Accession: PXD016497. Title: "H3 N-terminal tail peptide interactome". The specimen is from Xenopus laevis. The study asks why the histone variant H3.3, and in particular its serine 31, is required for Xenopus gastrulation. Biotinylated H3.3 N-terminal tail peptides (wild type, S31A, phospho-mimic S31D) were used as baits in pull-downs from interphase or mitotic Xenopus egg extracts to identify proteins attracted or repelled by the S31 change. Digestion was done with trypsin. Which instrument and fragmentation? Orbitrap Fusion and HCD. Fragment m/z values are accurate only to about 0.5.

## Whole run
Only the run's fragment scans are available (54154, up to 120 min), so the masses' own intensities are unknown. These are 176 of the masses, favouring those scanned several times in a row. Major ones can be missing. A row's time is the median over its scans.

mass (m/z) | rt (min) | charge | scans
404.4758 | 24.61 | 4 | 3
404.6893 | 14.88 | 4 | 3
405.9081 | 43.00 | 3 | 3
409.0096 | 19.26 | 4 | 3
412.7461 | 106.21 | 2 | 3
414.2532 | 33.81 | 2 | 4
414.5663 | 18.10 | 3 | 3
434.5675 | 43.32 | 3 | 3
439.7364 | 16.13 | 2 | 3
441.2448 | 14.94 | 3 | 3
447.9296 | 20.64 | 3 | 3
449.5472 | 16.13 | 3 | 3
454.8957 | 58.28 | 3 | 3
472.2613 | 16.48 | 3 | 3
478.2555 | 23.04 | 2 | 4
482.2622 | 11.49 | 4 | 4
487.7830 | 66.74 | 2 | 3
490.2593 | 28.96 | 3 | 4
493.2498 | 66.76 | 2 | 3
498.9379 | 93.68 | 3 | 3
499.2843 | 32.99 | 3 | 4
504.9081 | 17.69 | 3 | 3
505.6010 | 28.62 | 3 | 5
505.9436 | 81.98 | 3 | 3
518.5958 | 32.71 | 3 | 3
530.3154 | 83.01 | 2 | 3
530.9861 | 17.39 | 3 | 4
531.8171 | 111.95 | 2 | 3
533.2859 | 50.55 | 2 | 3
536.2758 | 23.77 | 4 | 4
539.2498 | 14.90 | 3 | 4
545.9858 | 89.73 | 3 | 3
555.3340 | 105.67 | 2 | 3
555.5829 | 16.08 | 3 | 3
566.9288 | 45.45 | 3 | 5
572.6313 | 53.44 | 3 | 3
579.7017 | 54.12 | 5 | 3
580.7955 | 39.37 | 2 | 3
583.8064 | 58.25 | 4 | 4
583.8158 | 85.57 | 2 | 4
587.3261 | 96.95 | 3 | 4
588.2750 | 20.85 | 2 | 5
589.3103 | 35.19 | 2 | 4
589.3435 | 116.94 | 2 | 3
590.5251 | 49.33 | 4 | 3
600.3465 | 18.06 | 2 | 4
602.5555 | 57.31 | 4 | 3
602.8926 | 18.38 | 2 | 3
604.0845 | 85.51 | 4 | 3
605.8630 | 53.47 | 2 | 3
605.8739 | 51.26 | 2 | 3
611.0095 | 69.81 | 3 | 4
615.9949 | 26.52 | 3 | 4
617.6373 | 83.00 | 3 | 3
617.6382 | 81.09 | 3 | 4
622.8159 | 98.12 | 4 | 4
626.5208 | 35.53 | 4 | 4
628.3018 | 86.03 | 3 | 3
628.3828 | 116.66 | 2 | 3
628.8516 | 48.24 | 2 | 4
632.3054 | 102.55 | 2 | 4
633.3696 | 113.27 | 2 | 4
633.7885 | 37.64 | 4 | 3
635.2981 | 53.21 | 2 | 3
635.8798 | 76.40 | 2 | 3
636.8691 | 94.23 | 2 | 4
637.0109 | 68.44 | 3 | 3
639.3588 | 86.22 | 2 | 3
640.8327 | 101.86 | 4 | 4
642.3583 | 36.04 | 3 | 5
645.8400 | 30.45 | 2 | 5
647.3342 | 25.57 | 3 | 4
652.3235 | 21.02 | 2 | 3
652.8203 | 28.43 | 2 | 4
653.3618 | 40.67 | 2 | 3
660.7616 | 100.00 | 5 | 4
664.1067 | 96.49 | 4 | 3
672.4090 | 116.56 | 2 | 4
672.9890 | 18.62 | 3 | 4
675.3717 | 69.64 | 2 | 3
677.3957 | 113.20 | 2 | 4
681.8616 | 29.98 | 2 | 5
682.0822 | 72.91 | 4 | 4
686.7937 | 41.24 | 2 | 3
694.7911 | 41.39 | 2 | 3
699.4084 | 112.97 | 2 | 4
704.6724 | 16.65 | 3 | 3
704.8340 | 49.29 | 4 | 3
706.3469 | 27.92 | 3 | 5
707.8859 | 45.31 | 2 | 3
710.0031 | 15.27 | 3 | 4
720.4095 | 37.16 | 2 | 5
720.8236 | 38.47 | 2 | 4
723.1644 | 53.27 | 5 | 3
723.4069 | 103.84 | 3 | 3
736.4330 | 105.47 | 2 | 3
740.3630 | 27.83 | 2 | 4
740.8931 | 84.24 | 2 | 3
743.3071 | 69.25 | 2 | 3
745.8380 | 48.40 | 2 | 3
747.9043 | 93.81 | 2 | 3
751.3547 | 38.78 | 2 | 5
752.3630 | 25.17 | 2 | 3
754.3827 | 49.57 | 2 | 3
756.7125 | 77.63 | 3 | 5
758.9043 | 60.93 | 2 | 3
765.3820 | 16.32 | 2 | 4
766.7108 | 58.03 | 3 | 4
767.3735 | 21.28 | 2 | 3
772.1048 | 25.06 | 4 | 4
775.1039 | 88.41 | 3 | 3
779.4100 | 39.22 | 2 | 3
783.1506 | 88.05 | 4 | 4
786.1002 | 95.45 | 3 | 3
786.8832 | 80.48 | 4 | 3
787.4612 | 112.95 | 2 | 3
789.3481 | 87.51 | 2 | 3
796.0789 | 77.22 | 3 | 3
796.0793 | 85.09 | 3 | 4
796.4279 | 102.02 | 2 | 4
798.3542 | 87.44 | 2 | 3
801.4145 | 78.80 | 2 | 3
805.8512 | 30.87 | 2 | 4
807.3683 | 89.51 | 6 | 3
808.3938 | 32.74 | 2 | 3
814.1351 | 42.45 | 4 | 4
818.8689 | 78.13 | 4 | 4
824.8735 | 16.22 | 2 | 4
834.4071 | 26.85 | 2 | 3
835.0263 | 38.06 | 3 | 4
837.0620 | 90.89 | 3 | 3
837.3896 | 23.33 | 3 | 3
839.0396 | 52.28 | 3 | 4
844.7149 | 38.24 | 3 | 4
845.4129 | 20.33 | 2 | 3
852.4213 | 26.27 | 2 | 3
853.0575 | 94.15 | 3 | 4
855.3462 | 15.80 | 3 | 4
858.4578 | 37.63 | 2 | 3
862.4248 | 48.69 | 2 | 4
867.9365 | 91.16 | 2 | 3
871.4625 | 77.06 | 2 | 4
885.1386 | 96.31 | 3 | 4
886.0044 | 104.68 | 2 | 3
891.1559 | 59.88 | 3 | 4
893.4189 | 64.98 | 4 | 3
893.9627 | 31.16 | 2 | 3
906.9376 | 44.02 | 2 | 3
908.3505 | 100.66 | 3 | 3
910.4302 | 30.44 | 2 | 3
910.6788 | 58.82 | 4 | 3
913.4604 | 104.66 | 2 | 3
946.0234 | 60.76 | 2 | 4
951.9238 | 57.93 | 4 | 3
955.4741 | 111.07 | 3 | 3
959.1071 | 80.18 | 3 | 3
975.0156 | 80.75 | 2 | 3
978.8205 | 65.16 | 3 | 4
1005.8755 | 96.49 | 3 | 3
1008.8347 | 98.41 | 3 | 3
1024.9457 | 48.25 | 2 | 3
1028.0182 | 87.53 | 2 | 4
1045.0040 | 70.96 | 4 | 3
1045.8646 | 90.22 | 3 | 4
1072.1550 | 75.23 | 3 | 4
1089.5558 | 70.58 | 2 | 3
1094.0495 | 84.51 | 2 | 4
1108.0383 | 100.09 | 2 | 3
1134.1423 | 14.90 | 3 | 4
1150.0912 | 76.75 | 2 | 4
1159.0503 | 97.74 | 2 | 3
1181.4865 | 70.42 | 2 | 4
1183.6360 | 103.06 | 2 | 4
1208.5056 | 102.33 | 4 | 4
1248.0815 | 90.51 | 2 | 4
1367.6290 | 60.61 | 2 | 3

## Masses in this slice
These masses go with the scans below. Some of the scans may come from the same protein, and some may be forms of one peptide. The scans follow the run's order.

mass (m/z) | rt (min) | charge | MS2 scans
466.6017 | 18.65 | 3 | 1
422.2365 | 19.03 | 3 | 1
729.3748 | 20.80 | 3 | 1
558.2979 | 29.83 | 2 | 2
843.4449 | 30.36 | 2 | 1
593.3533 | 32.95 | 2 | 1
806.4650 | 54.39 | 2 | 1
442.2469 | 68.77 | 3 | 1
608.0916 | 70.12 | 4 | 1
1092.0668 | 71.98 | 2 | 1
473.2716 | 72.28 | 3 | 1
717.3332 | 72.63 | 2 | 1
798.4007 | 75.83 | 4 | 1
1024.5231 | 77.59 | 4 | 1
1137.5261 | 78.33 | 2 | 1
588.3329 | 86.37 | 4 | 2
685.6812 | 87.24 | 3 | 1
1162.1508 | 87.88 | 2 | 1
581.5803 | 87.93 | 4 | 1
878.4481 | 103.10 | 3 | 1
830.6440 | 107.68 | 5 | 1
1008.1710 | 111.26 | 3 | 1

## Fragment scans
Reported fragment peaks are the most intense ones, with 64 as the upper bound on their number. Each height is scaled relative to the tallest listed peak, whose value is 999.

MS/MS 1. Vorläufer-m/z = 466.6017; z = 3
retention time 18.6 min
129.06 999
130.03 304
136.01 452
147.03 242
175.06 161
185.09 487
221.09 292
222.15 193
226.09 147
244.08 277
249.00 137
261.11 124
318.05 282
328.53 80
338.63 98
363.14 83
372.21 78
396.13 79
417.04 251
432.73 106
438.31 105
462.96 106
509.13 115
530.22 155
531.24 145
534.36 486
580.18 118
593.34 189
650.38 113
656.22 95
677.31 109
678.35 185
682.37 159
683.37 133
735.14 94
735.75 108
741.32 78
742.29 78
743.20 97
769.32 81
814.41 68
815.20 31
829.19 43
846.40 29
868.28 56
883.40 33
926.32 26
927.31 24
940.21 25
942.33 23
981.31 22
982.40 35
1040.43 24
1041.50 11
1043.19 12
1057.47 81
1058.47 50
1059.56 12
Assigned peaks: 147.03 y1, 261.11 y2, 318.05 y3, 417.04 y4, 530.22 y5, 677.31 y6, 814.41 y7, 942.33 y8, 1057.47 y9, 593.34 y10(2+), 396.13 y10(3+), 868.28 b7, 129.06 y1-H2O, 244.08 y2-NH3, 1040.43 y9-NH3, 185.09 a2, 1041.50 y9-NH3 iso1, 1058.47 y9 iso1
Peptide: VLKDQHFLVGNK
Reliability: 99%

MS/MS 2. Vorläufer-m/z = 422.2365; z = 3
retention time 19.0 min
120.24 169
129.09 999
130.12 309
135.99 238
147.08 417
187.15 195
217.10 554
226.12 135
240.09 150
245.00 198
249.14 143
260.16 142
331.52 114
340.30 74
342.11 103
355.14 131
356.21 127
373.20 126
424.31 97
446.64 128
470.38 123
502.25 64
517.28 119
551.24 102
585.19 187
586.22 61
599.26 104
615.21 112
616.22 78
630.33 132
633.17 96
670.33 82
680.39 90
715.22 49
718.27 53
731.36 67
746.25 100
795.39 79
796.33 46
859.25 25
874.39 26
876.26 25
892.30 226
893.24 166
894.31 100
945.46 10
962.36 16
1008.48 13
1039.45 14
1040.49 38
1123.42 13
Assigned peaks: 147.08 y1, 260.16 y2, 551.24 y4, 680.39 y5, 795.39 y6, 446.64 y7(2+), 1039.45 y8, 226.12 b2, 373.20 b3, 187.15 b3(2+), 470.38 b4, 585.19 b5, 129.09 y1-H2O, 874.39 y7-H2O, 355.14 b3-H2O, 135.99 immonium Y, 586.22 b5 iso1, 796.33 y6 iso1
Peptide: KPFPDEKYLK
Reliability: 99%

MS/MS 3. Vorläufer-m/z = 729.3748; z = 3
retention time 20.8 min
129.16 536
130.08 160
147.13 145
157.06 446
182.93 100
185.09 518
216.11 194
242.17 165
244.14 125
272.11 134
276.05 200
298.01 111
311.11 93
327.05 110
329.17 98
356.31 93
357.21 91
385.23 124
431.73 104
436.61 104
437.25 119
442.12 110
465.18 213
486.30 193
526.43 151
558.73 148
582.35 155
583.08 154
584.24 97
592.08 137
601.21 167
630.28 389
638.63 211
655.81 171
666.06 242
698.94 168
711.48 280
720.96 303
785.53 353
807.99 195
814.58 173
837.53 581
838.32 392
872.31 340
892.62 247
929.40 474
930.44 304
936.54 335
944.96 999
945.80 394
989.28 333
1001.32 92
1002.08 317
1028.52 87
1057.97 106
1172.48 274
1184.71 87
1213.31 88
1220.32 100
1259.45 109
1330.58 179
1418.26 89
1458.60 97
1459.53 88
Assigned peaks: 147.13 y1, 276.05 y2, 872.31 y8, 436.61 y8(2+), 929.40 y9, 465.18 y9(2+), 1028.52 y10, 1172.48 y12, 1259.45 y13, 630.28 y13(2+), 1330.58 y14, 666.06 y14(2+), 1458.60 y15, 837.53 y17(2+), 601.21 y18(3+), 944.96 y19(2+), 1001.32 y20(2+), 185.09 b2, 298.01 b3, 385.23 b4, 720.96 y15-H2O(2+), 157.06 a2, 558.73 y11(2+) or y17(3+), 930.44 y9 iso1, 1459.53 y15 iso1
Peptide: LALSQSQQASGSVGPAGKNEEK
Reliability: 99%

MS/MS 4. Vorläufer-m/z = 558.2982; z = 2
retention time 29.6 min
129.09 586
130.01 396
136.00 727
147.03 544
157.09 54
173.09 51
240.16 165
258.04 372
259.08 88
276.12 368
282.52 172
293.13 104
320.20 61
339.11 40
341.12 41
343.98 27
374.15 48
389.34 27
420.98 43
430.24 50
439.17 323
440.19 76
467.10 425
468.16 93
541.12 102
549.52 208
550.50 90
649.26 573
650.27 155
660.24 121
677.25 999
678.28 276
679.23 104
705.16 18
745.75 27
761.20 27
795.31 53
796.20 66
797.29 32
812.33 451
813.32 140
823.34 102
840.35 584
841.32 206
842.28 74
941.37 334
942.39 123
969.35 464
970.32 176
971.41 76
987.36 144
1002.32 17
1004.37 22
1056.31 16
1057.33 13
Assigned peaks: 147.03 y1, 276.12 y2, 649.26 y5, 796.20 y6, 320.20 b2, 467.10 b3, 282.52 b4(2+), 677.25 b5, 339.11 b5(2+), 840.35 b6, 969.35 b7, 258.04 y2-H2O, 660.24 b5-NH3, 823.34 b6-NH3, 129.09 a1, 439.17 y3 or a3, 549.52 p-H2O(2+), 136.00 immonium Y, 468.16 b3 iso1, 650.27 y5 iso1, 678.28 b5 iso1, 797.29 y6 iso1, 841.32 b6 iso1, 970.32 b7 iso1
Peptide: RYFPIYEK
Reliability: 99%

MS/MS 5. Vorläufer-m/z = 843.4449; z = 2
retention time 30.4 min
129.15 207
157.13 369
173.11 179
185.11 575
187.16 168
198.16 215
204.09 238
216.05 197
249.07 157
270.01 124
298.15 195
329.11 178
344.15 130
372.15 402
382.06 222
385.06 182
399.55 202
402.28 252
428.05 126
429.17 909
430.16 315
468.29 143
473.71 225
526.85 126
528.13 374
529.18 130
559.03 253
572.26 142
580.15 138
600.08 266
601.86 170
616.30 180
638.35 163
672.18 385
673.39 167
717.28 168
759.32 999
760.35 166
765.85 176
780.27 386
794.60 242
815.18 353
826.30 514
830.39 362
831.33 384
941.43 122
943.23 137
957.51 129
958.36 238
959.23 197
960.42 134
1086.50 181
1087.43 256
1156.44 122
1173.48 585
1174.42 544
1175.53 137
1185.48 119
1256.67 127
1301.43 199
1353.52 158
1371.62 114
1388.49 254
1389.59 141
Relative to scan 3, the neutral mass is about 500.23 Da lighter. Shared peaks include scan 3's b2, b3 and b4. Moved by the same mass: that scan's y8 to 372.15 (y4 here), y9 to 429.17 (y5 here), y10 to 528.13 (y6 here), y12 to 672.18 (y8 here), y13 to 759.32 (y9 here).
Assigned peaks: 204.09 y2, 372.15 y4, 429.17 y5, 528.13 y6, 672.18 y8, 759.32 y9, 830.39 y10, 958.36 y11, 1086.50 y12, 1173.48 y13, 1301.43 y14, 1388.49 y15, 185.11 b2, 298.15 b3, 385.06 b4, 1156.44 y13-NH3, 157.13 a2, 572.26 a6, 430.16 y5 iso1, 529.18 y6 iso1, 760.35 y9 iso1, 1174.42 y13 iso1, 1389.59 y15 iso1
Peptide: LALSQSQQASGSVGPAGK
Reliability: 99%

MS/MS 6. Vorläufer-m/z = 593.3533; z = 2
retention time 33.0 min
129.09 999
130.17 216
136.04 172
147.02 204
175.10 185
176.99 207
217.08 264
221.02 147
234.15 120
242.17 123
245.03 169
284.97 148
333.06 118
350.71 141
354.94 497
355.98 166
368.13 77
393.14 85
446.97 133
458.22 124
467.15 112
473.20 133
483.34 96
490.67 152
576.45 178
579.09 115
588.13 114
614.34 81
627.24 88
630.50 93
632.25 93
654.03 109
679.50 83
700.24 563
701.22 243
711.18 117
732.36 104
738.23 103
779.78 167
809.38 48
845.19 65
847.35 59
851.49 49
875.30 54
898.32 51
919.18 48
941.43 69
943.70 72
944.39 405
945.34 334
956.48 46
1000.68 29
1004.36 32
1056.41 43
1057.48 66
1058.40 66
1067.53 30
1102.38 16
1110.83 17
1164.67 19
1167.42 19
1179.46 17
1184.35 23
Assigned peaks: 147.02 y1, 234.15 y2, 333.06 y3, 700.24 y7, 350.71 y7(2+), 847.35 y8, 944.39 y9, 1057.48 y10, 242.17 b2, 129.09 y1-H2O, 217.08 y2-NH3, 458.22 a4, 701.22 y7 iso1
Peptide: KLPFPAQAVSK
Reliability: 99%

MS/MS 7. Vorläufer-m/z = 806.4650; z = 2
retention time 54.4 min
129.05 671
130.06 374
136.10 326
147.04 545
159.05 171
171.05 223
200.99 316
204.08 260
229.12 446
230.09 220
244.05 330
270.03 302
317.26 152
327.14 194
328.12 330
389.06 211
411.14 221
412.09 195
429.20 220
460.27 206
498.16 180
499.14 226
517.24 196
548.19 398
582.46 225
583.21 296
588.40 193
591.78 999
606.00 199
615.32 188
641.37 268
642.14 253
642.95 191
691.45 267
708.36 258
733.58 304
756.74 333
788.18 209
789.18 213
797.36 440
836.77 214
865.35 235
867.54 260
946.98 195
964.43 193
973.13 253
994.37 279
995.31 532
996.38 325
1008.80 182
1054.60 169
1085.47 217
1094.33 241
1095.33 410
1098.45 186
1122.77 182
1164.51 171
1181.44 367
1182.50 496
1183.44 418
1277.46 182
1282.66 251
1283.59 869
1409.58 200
Assigned peaks: 147.04 y1, 204.08 y2, 317.26 y3, 517.24 y5, 1085.47 y10, 1095.33 b9, 548.19 b9(2+), 1182.50 b10, 591.78 b10(2+), 129.05 y1-H2O, 964.43 b8-H2O, 1164.51 b10-H2O, 1277.46 b11-H2O, 499.14 a4 or y5-H2O, 733.58 b13(2+) or y13-H2O(2+), 797.36 p-H2O(2+), 1183.44 b10 iso1
Peptide: KFNHINVELSLLGK
Reliability: 90%

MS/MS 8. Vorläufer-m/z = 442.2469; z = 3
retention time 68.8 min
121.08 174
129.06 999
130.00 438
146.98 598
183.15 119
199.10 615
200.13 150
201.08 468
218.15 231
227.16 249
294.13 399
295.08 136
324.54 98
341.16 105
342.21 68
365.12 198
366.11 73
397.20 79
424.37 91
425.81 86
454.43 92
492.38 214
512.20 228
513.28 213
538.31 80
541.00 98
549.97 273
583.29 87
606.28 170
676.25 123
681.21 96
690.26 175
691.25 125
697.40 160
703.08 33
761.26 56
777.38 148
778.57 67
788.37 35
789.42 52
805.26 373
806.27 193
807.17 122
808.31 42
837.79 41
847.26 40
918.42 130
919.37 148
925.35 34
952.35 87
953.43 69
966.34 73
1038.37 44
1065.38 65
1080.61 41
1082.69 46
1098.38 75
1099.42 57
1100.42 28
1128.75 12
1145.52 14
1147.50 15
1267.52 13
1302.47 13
Assigned peaks: 146.98 y1, 294.13 y2, 492.38 y8(2+), 1098.38 y9, 549.97 y9(2+), 606.28 y10(2+), 227.16 b2, 789.42 b7, 129.06 y1-H2O, 1080.61 y9-H2O, 199.10 a2, 1099.42 y9 iso1
Peptide: LLDGSRFLEFK
Reliability: 85%

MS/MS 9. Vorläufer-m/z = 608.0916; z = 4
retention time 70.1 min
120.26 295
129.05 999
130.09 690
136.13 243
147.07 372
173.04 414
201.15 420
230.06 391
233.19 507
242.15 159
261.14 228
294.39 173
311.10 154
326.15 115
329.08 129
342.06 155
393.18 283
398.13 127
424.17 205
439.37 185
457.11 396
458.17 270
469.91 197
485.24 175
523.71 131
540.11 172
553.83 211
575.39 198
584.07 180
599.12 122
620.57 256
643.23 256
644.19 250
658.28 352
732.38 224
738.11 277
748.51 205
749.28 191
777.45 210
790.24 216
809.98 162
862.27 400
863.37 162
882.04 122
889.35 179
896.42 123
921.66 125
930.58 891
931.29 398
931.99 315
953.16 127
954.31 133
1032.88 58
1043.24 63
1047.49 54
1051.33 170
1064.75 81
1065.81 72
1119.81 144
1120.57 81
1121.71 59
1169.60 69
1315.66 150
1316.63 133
Assigned peaks: 147.07 y1, 393.18 y3, 862.27 y8, 1119.81 y10, 1315.66 y12, 658.28 y12(2+), 439.37 y12(3+), 732.38 y13(2+), 882.04 y16(2+), 930.58 y17(2+), 1051.33 y19(2+), 777.45 y21(3+), 201.15 b2, 329.08 b3, 129.05 y1-H2O, 921.66 y17-H2O(2+), 311.10 b3-H2O, 424.17 b4-H2O, 173.04 a2, 120.26 immonium F, 863.37 y8 iso1, 1316.63 y12 iso1
Peptide: VTQLKPGENFPVEKDAGILFVK
Reliability: 99%

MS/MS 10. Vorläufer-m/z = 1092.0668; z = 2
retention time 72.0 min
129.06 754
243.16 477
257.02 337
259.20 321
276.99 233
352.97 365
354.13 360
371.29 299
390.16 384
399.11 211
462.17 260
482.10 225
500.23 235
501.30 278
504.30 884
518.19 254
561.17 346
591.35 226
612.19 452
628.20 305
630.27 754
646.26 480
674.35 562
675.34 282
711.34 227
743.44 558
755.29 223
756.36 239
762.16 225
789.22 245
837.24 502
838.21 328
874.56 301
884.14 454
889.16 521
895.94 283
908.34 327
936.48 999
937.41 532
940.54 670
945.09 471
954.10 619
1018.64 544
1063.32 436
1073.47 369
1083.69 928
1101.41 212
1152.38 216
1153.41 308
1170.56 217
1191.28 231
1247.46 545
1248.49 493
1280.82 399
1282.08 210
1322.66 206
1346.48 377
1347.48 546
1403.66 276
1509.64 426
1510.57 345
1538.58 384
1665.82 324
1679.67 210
Assigned peaks: 276.99 y2, 390.16 y3, 518.19 y4, 646.26 y5, 1247.46 y11, 1346.48 y12, 1509.64 y13, 755.29 y13(2+), 1679.67 y15, 504.30 b4, 561.17 b5, 674.35 b6, 936.48 b8, 1665.82 b15, 954.10 b17(2+), 1018.64 b18(2+), 500.23 y4-H2O, 371.29 b3-H2O, 675.34 b6 iso1, 937.41 b8 iso1, 1248.49 y11 iso1, 1510.57 y13 iso1
Peptide: KFLDGIYVSEKGTVQQLEE
Reliability: 99%

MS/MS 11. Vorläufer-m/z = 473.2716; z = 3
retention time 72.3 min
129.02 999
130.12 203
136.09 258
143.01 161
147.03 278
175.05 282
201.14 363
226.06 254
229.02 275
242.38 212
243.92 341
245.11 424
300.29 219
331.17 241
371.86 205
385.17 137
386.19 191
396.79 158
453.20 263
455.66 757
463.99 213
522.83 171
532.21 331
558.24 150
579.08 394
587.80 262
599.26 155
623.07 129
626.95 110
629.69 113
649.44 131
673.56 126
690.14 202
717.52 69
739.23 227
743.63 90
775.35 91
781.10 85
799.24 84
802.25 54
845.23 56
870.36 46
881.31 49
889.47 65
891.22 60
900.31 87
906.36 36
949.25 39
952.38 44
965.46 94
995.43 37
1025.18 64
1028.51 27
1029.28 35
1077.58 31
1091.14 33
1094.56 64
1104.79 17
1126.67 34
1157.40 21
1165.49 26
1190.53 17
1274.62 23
Assigned peaks: 147.03 y1, 243.92 y2, 599.26 y5, 300.29 y5(2+), 331.17 b3, 587.80 b11(2+), 129.02 y1-H2O, 802.25 b8-NH3, 1028.51 b10-H2O, 1157.40 b11-NH3, 226.06 y2-H2O or b6(3+)
Peptide: KMAKCLSGLNKPK
Reliability: 35%

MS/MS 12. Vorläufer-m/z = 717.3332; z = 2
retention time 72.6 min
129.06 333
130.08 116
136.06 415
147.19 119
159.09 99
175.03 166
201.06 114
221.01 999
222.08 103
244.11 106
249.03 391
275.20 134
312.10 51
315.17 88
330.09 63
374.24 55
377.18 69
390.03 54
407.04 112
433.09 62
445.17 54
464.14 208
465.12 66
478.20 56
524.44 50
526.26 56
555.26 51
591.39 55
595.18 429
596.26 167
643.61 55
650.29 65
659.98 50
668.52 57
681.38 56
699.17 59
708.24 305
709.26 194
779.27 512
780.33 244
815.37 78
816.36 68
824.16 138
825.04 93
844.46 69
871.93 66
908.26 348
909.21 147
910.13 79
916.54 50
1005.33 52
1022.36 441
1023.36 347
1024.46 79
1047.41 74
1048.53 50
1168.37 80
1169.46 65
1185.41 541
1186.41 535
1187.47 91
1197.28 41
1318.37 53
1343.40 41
Assigned peaks: 175.03 y1, 377.18 y3, 464.14 y4, 595.18 y5, 779.27 y7, 390.03 y7(2+), 908.26 y8, 1022.36 y9, 1185.41 y10, 249.03 b2, 526.26 b4, 1005.33 y9-NH3, 1168.37 y10-NH3, 221.01 a2, 136.06 immonium Y, 465.12 y4 iso1, 596.26 y5 iso1, 780.33 y7 iso1, 909.21 y8 iso1, 1023.36 y9 iso1, 1169.46 y10-NH3 iso1
Peptide: TFYNEAIMSAMR
Reliability: 99%

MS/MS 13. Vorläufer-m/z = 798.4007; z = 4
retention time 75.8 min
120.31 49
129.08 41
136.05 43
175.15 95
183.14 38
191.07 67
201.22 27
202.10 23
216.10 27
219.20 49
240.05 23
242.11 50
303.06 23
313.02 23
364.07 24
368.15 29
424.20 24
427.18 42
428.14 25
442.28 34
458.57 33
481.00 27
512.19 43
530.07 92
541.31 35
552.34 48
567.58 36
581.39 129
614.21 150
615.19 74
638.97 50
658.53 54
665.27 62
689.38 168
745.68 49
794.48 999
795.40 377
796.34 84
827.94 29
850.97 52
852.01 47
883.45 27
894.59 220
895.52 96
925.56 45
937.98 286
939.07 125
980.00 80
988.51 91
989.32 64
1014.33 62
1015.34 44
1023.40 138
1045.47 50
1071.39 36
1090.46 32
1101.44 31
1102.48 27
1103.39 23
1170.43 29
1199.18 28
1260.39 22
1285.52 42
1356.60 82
Assigned peaks: 175.15 y1, 581.39 y10(2+), 689.38 y12(2+), 794.48 y14(2+), 530.07 y14(3+), 894.59 y16(2+), 937.98 y17(2+), 988.51 y18(2+), 1045.47 y19(2+), 219.20 b2, 1014.33 b9, 1101.44 b10, 427.18 b4-H2O, 665.27 b6-H2O, 191.07 a2, 980.00 y18-NH3(2+) or y18-H2O(2+), 1015.34 b9 iso1, 1102.48 b10 iso1
Peptide: FAPEHTIFASNTSSLPITDIANSTTRQDR
Reliability: 99%

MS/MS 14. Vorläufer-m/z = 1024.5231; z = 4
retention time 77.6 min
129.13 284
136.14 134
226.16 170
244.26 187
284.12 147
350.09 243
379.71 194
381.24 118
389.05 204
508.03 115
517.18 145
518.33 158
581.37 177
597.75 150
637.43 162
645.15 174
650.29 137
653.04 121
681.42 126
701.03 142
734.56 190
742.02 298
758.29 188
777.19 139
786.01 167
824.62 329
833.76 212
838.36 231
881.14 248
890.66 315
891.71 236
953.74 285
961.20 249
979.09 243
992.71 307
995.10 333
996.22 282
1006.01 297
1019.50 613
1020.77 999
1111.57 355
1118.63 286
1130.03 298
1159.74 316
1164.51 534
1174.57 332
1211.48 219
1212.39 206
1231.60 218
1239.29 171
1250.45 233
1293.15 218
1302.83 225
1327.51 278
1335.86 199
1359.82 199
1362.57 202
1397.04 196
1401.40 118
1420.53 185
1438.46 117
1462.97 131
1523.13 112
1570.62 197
Assigned peaks: 389.05 y3, 517.18 y4, 645.15 y5, 758.29 y6, 379.71 y6(2+), 1174.57 y10, 1231.60 y11, 1570.62 y14, 786.01 y14(2+), 1211.48 y32(3+), 350.09 b3, 1327.51 b12, 136.14 immonium Y
Peptide: YGEIAANNHLEDHNSLPKPLFYPLEGDTAEIKQITR at M+1
Reliability: 85%

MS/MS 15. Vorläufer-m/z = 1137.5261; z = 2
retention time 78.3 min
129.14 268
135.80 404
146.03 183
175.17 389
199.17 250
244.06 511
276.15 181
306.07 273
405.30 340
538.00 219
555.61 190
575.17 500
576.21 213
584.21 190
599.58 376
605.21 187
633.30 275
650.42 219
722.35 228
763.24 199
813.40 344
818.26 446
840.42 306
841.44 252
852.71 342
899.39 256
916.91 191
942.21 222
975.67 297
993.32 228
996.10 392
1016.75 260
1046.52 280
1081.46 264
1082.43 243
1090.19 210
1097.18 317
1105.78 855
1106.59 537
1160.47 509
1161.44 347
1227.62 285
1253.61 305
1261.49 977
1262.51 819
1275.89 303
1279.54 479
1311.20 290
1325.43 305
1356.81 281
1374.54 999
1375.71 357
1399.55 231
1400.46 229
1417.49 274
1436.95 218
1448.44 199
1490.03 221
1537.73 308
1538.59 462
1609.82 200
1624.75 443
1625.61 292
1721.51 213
Assigned peaks: 175.17 y1, 306.07 y2, 405.30 y3, 575.17 y5, 818.26 y7, 1046.52 y9, 1160.47 y10, 1261.49 y11, 1374.54 y12, 1537.73 y13, 1624.75 y14, 650.42 b6, 633.30 b6-NH3, 135.80 immonium Y, 576.21 y5 iso1, 1161.44 y10 iso1, 1262.51 y11 iso1, 1375.71 y12 iso1, 1625.61 y14 iso1
Peptide: GSYNDLSYITNNNQDGIVMR
Reliability: 99%

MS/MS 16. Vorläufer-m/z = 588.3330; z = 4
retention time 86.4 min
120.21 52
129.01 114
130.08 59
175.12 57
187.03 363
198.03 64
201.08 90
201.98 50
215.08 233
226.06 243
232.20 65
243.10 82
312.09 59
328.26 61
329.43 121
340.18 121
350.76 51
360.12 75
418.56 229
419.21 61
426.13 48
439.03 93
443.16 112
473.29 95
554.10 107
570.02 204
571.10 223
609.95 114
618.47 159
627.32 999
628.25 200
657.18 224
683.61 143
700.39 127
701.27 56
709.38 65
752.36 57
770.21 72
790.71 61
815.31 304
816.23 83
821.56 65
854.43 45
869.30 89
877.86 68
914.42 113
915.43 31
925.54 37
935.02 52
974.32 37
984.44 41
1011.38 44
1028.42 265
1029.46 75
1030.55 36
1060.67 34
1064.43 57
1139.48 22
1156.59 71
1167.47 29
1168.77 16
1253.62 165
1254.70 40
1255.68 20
Assigned peaks: 175.12 y1, 232.20 y2, 360.12 y3, 473.29 y4, 700.39 y6, 350.76 y6(2+), 815.31 y7, 914.42 y8, 1028.42 y9, 1156.59 y10, 1253.62 y11, 627.32 y11(2+), 418.56 y11(3+), 790.71 y14(2+), 215.08 b2, 328.26 b3, 657.18 b6, 770.21 b7, 869.30 b8, 984.44 b9, 1011.38 y9-NH3, 1139.48 y10-NH3, 618.47 y11-H2O(2+), 752.36 b7-H2O, 187.03 a2, 701.27 y6 iso1, 816.23 y7 iso1, 915.43 y8 iso1, 1029.46 y9 iso1, 1254.70 y11 iso1
Peptide: TILSNQIVDIPQNVDINLKGR
Reliability: 99%

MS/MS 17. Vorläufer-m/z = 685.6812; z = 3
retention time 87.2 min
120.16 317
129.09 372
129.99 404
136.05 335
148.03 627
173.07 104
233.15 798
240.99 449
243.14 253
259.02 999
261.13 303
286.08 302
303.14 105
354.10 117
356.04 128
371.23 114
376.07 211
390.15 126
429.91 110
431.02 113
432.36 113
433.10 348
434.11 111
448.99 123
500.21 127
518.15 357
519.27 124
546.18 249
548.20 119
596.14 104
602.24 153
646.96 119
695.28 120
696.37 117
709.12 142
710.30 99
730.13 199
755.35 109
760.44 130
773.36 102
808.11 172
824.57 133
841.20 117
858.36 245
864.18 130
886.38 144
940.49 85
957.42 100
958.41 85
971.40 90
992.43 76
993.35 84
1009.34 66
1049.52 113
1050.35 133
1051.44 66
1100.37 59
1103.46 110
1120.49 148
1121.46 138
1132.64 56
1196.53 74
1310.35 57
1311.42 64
Relative to scan 10, this peptide measures about 128.10 Da lighter. Shared peaks include that scan's y3, y4 and y13(2+). Shifted by that mass: that scan's b4 to 376.07 (b3 here), b5 to 433.10 (b4 here), b6 to 546.18 (b5 here).
Assigned peaks: 148.03 y1, 390.15 y3, 518.15 y4, 755.35 y13(2+), 261.13 b2, 376.07 b3, 433.10 b4, 546.18 b5, 709.12 b6, 129.99 y1-H2O, 259.02 y2-H2O, 500.21 y4-H2O, 886.38 y8-NH3, 243.14 b2-H2O, 646.96 b12-H2O(2+), 760.44 b14-H2O(2+), 824.57 b15-H2O(2+), 233.15 a2, 120.16 immonium F, 136.05 immonium Y, 434.11 b4 iso1, 519.27 y4 iso1
Peptide: FLDGIYVSEKGTVQQLEE
Reliability: 99%

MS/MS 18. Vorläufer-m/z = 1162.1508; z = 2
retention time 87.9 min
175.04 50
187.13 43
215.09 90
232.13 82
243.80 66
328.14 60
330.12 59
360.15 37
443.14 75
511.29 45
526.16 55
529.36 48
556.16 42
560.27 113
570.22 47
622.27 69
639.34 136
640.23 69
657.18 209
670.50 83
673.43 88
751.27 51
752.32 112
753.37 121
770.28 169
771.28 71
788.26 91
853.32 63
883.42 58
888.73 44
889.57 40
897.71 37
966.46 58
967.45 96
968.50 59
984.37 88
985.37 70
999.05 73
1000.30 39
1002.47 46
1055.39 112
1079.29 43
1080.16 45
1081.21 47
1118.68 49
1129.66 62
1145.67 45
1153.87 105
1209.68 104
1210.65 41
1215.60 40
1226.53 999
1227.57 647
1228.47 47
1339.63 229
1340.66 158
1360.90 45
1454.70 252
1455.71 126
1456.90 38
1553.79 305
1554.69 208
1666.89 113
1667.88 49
Assigned peaks: 175.04 y1, 232.13 y2, 360.15 y3, 560.27 y5, 673.43 y6, 788.26 y7, 1129.66 y10, 1226.53 y11, 1339.63 y12, 670.50 y12(2+), 1454.70 y13, 1553.79 y14, 1666.89 y15, 1055.39 y19(2+), 215.09 b2, 328.14 b3, 529.36 b5, 657.18 b6, 770.28 b7, 984.37 b9, 1209.68 y11-NH3, 511.29 b5-H2O, 639.34 b6-H2O, 752.32 b7-H2O, 753.37 b7-NH3, 966.46 b9-H2O, 967.45 b9-NH3, 187.13 a2, 1153.87 p-NH3(2+), 968.50 b9-NH3 iso1, 985.37 b9 iso1, 1210.65 y11-NH3 iso1, 1227.57 y11 iso1, 1340.66 y12 iso1, 1455.71 y13 iso1, 1554.69 y14 iso1, 1667.88 y15 iso1
Peptide: TILSNQIVDIPQNVDISLKGR
Reliability: 99%

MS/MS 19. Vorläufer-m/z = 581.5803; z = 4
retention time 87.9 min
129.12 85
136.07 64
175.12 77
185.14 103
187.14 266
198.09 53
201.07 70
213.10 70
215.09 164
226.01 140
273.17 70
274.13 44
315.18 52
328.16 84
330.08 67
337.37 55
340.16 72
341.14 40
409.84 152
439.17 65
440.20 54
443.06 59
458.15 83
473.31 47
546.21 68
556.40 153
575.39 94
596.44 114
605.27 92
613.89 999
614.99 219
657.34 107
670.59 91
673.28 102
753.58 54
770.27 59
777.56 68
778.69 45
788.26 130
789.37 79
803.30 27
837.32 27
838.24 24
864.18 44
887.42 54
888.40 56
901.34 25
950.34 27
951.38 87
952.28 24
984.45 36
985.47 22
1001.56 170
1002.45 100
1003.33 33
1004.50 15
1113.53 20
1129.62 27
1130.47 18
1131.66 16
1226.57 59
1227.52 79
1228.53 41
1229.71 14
Same neutral mass as scan 18, at another charge and at about the same time. The peaks in common include scan 18's b6, b9, y1, y6, y7, y10, y11 and y12(2+).
Assigned peaks: 175.12 y1, 473.31 y4, 673.28 y6, 337.37 y6(2+), 788.26 y7, 887.42 y8, 1001.56 y9, 1129.62 y10, 1226.57 y11, 613.89 y11(2+), 409.84 y11(3+), 670.59 y12(2+), 777.56 y14(2+), 215.09 b2, 328.16 b3, 657.34 b6, 984.45 b9, 187.14 a2, 556.40 y10-H2O(2+) or y15(3+), 605.27 y11-NH3(2+) or y11-H2O(2+), 789.37 y7 iso1, 985.47 b9 iso1, 1002.45 y9 iso1, 1130.47 y10 iso1
Peptide: TILSNQIVDIPQNVDISLKGR
Reliability: 99%

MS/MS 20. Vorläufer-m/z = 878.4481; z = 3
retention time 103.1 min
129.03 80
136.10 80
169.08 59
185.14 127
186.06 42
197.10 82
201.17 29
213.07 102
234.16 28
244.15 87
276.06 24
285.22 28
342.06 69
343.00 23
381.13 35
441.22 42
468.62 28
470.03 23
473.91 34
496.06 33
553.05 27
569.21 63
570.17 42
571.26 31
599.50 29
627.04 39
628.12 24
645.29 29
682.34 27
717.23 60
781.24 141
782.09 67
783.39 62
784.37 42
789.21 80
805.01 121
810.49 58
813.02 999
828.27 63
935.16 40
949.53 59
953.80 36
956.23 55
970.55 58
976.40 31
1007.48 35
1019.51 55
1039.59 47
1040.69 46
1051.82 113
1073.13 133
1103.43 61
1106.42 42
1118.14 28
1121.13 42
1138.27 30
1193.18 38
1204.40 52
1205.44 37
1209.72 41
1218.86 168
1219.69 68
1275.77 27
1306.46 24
Assigned peaks: 234.16 y2, 381.13 y3, 496.06 y4, 956.23 y8, 1103.43 y9, 1204.40 y10, 717.23 y12(2+), 213.07 b2, 342.06 b3, 441.22 b4, 682.34 b6, 783.39 b7, 129.03 y1-H2O, 185.14 a2, 1205.44 y10 iso1
Peptide: LVEVIKTPMTSQTTFESLMDFSK at M+1
Reliability: 99%

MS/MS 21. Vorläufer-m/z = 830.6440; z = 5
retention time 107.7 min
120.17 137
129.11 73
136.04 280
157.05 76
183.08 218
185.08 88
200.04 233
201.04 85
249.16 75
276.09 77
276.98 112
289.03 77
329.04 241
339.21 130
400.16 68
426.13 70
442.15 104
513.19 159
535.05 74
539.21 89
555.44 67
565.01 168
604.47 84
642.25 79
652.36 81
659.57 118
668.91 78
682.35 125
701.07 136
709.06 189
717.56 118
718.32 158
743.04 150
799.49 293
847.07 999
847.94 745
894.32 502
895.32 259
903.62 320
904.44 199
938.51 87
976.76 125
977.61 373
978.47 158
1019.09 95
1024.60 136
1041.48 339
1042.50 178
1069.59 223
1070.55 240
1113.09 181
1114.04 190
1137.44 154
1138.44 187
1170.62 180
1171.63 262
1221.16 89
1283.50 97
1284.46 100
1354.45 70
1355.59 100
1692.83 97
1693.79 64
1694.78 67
Assigned peaks: 289.03 y3, 426.13 y4, 682.35 y6, 894.32 y8, 1041.48 y9, 1283.50 y11, 642.25 y11(2+), 1692.83 y15, 847.07 y15(2+), 903.62 y16(2+), 1069.59 y20(2+), 1113.09 y21(2+), 1170.62 y22(2+), 200.04 b2, 329.04 b3, 442.15 b4, 513.19 b5, 1024.60 b9, 718.32 b13(2+), 799.49 b14(2+), 157.05 y1-H2O, 183.08 b2-NH3, 1137.44 b10 or y10-NH3, 136.04 immonium Y, 895.32 y8 iso1, 1042.50 y9 iso1
Peptide: AQEIAIQNRLPTVYLVDSGGAFLPLQAELFPDKQHGGR
Reliability: 99%

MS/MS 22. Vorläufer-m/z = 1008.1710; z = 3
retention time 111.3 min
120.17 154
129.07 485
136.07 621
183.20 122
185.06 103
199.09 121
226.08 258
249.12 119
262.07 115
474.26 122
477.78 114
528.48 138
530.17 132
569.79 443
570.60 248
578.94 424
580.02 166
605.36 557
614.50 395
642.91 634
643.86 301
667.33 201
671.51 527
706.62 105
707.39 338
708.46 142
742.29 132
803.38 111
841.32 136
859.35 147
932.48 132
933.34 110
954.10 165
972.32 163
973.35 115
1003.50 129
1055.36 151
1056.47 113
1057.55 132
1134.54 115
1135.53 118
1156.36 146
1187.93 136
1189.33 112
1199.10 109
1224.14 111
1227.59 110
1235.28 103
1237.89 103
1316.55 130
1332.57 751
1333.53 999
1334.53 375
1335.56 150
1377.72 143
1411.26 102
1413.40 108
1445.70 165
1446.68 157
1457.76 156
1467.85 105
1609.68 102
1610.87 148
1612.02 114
Assigned peaks: 262.07 y2, 474.26 y4, 803.38 y7, 932.48 y8, 1003.50 y9, 1134.54 y10, 1332.57 y12, 1445.70 y13, 707.39 b7, 1057.55 b11, 129.07 y1-H2O, 1199.10 y24-H2O(2+), 183.20 a2, 136.07 immonium Y, 708.46 b7 iso1, 1446.68 y13 iso1
Peptide: IPQVAVVCGSCTAGGAYIPTMAEETVIVDK
Reliability: 90%

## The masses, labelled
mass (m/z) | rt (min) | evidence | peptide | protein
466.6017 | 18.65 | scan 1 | VLKDQHFLVGNK | glutathione transferase (Q498H2)
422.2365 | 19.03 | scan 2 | KPFPDEKYLK | glutathione transferase (Q498H2)
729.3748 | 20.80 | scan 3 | LALSQSQQASGSVGPAGKNEEK | Luc7-like protein 3 (A0A974H332)
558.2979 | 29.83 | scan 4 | RYFPIYEK | a variant or close relative of glutathione transferase (Q498H2)
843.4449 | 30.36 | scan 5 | LALSQSQQASGSVGPAGK | Luc7-like protein 3 (A0A974H332)
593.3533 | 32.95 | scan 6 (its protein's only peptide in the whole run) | KLPFPAQAVSK | mrpl16.S (rests on one peptide)
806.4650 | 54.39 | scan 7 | KFNHINVELSLLGK | Large ribosomal subunit protein uL6 (A0A974I0J7)
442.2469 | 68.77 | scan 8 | LLDGSRFLEFK | methylcrotonoyl-CoA carboxylase (A0A8J1MYD4)
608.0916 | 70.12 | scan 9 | VTQLKPGENFPVEKDAGILFVK | orc1.L
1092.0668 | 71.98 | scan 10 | KFLDGIYVSEKGTVQQLEE | Large ribosomal subunit protein uL6 (A0A974I0J7)
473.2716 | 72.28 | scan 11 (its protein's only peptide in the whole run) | KMAKCLSGLNKPK (only a guess) | Uncharacterized protein (A0A974CH97), if the peptide is right (rests on one peptide)
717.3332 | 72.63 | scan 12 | TFYNEAIMSAMR | methylcrotonoyl-CoA carboxylase (A0A8J1MYD4)
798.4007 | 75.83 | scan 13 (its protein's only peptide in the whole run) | FAPEHTIFASNTSSLPITDIANSTTRQDR | hadh.L (rests on one peptide)
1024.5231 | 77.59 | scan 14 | YGEIAANNHLEDHNSLPKPLFYPLEGDTAEIKQITR at M+1 | orc1.L
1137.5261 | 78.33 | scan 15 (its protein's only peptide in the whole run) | GSYNDLSYITNNNQDGIVMR | pisd.L (rests on one peptide)
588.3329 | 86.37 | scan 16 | TILSNQIVDIPQNVDINLKGR | Large ribosomal subunit protein uL6 (A0A974I0J7)
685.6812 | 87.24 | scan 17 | FLDGIYVSEKGTVQQLEE | Large ribosomal subunit protein uL6 (A0A974I0J7)
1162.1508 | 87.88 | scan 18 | TILSNQIVDIPQNVDISLKGR | a variant or close relative of Large ribosomal subunit protein uL6 (A0A974I0J7)
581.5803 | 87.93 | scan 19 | TILSNQIVDIPQNVDISLKGR | a variant or close relative of Large ribosomal subunit protein uL6 (A0A974I0J7)
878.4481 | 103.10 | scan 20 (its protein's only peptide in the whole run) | LVEVIKTPMTSQTTFESLMDFSK at M+1 | hadh.L (rests on one peptide)
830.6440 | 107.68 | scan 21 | AQEIAIQNRLPTVYLVDSGGAFLPLQAELFPDKQHGGR | methylcrotonoyl-CoA carboxylase (A0A8J1MYD4)
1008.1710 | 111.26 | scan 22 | IPQVAVVCGSCTAGGAYIPTMAEETVIVDK | methylcrotonoyl-CoA carboxylase (A0A8J1MYD4)

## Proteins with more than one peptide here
- Scans 1, 2 and 4: 3 peptides of glutathione transferase (Q498H2) or of its close relatives.
- Scans 3 and 5: 2 peptides of Luc7-like protein 3 (XELAEV_18044143mg, A0A974H332). These scans cover residues 107-128 of its 432 residues.
- Scans 7, 10, 16, 17, 18 and 19: 5 peptides of Large ribosomal subunit protein uL6 (XELAEV_18008996mg, A0A974I0J7) or of its close relatives.
- Scans 8, 12, 21 and 22: 4 peptides of methylcrotonoyl-CoA carboxylase (LOC108714206, A0A8J1MYD4). These scans cover residues 161-240 and 342-352 of its 572 residues.
- Scans 9 and 14: 2 peptides of Origin recognition complex subunit 1 (orc1.L, P70049). These scans cover residues 135-156 and 175-210 of its 886 residues.
- Scans 13 and 20: 2 peptides of Hydroxyacyl-coenzyme A dehydrogenase, mitochondrial (hadh.L, Q7T0N8). These scans cover residues 136-164 and 179-201 of its 313 residues.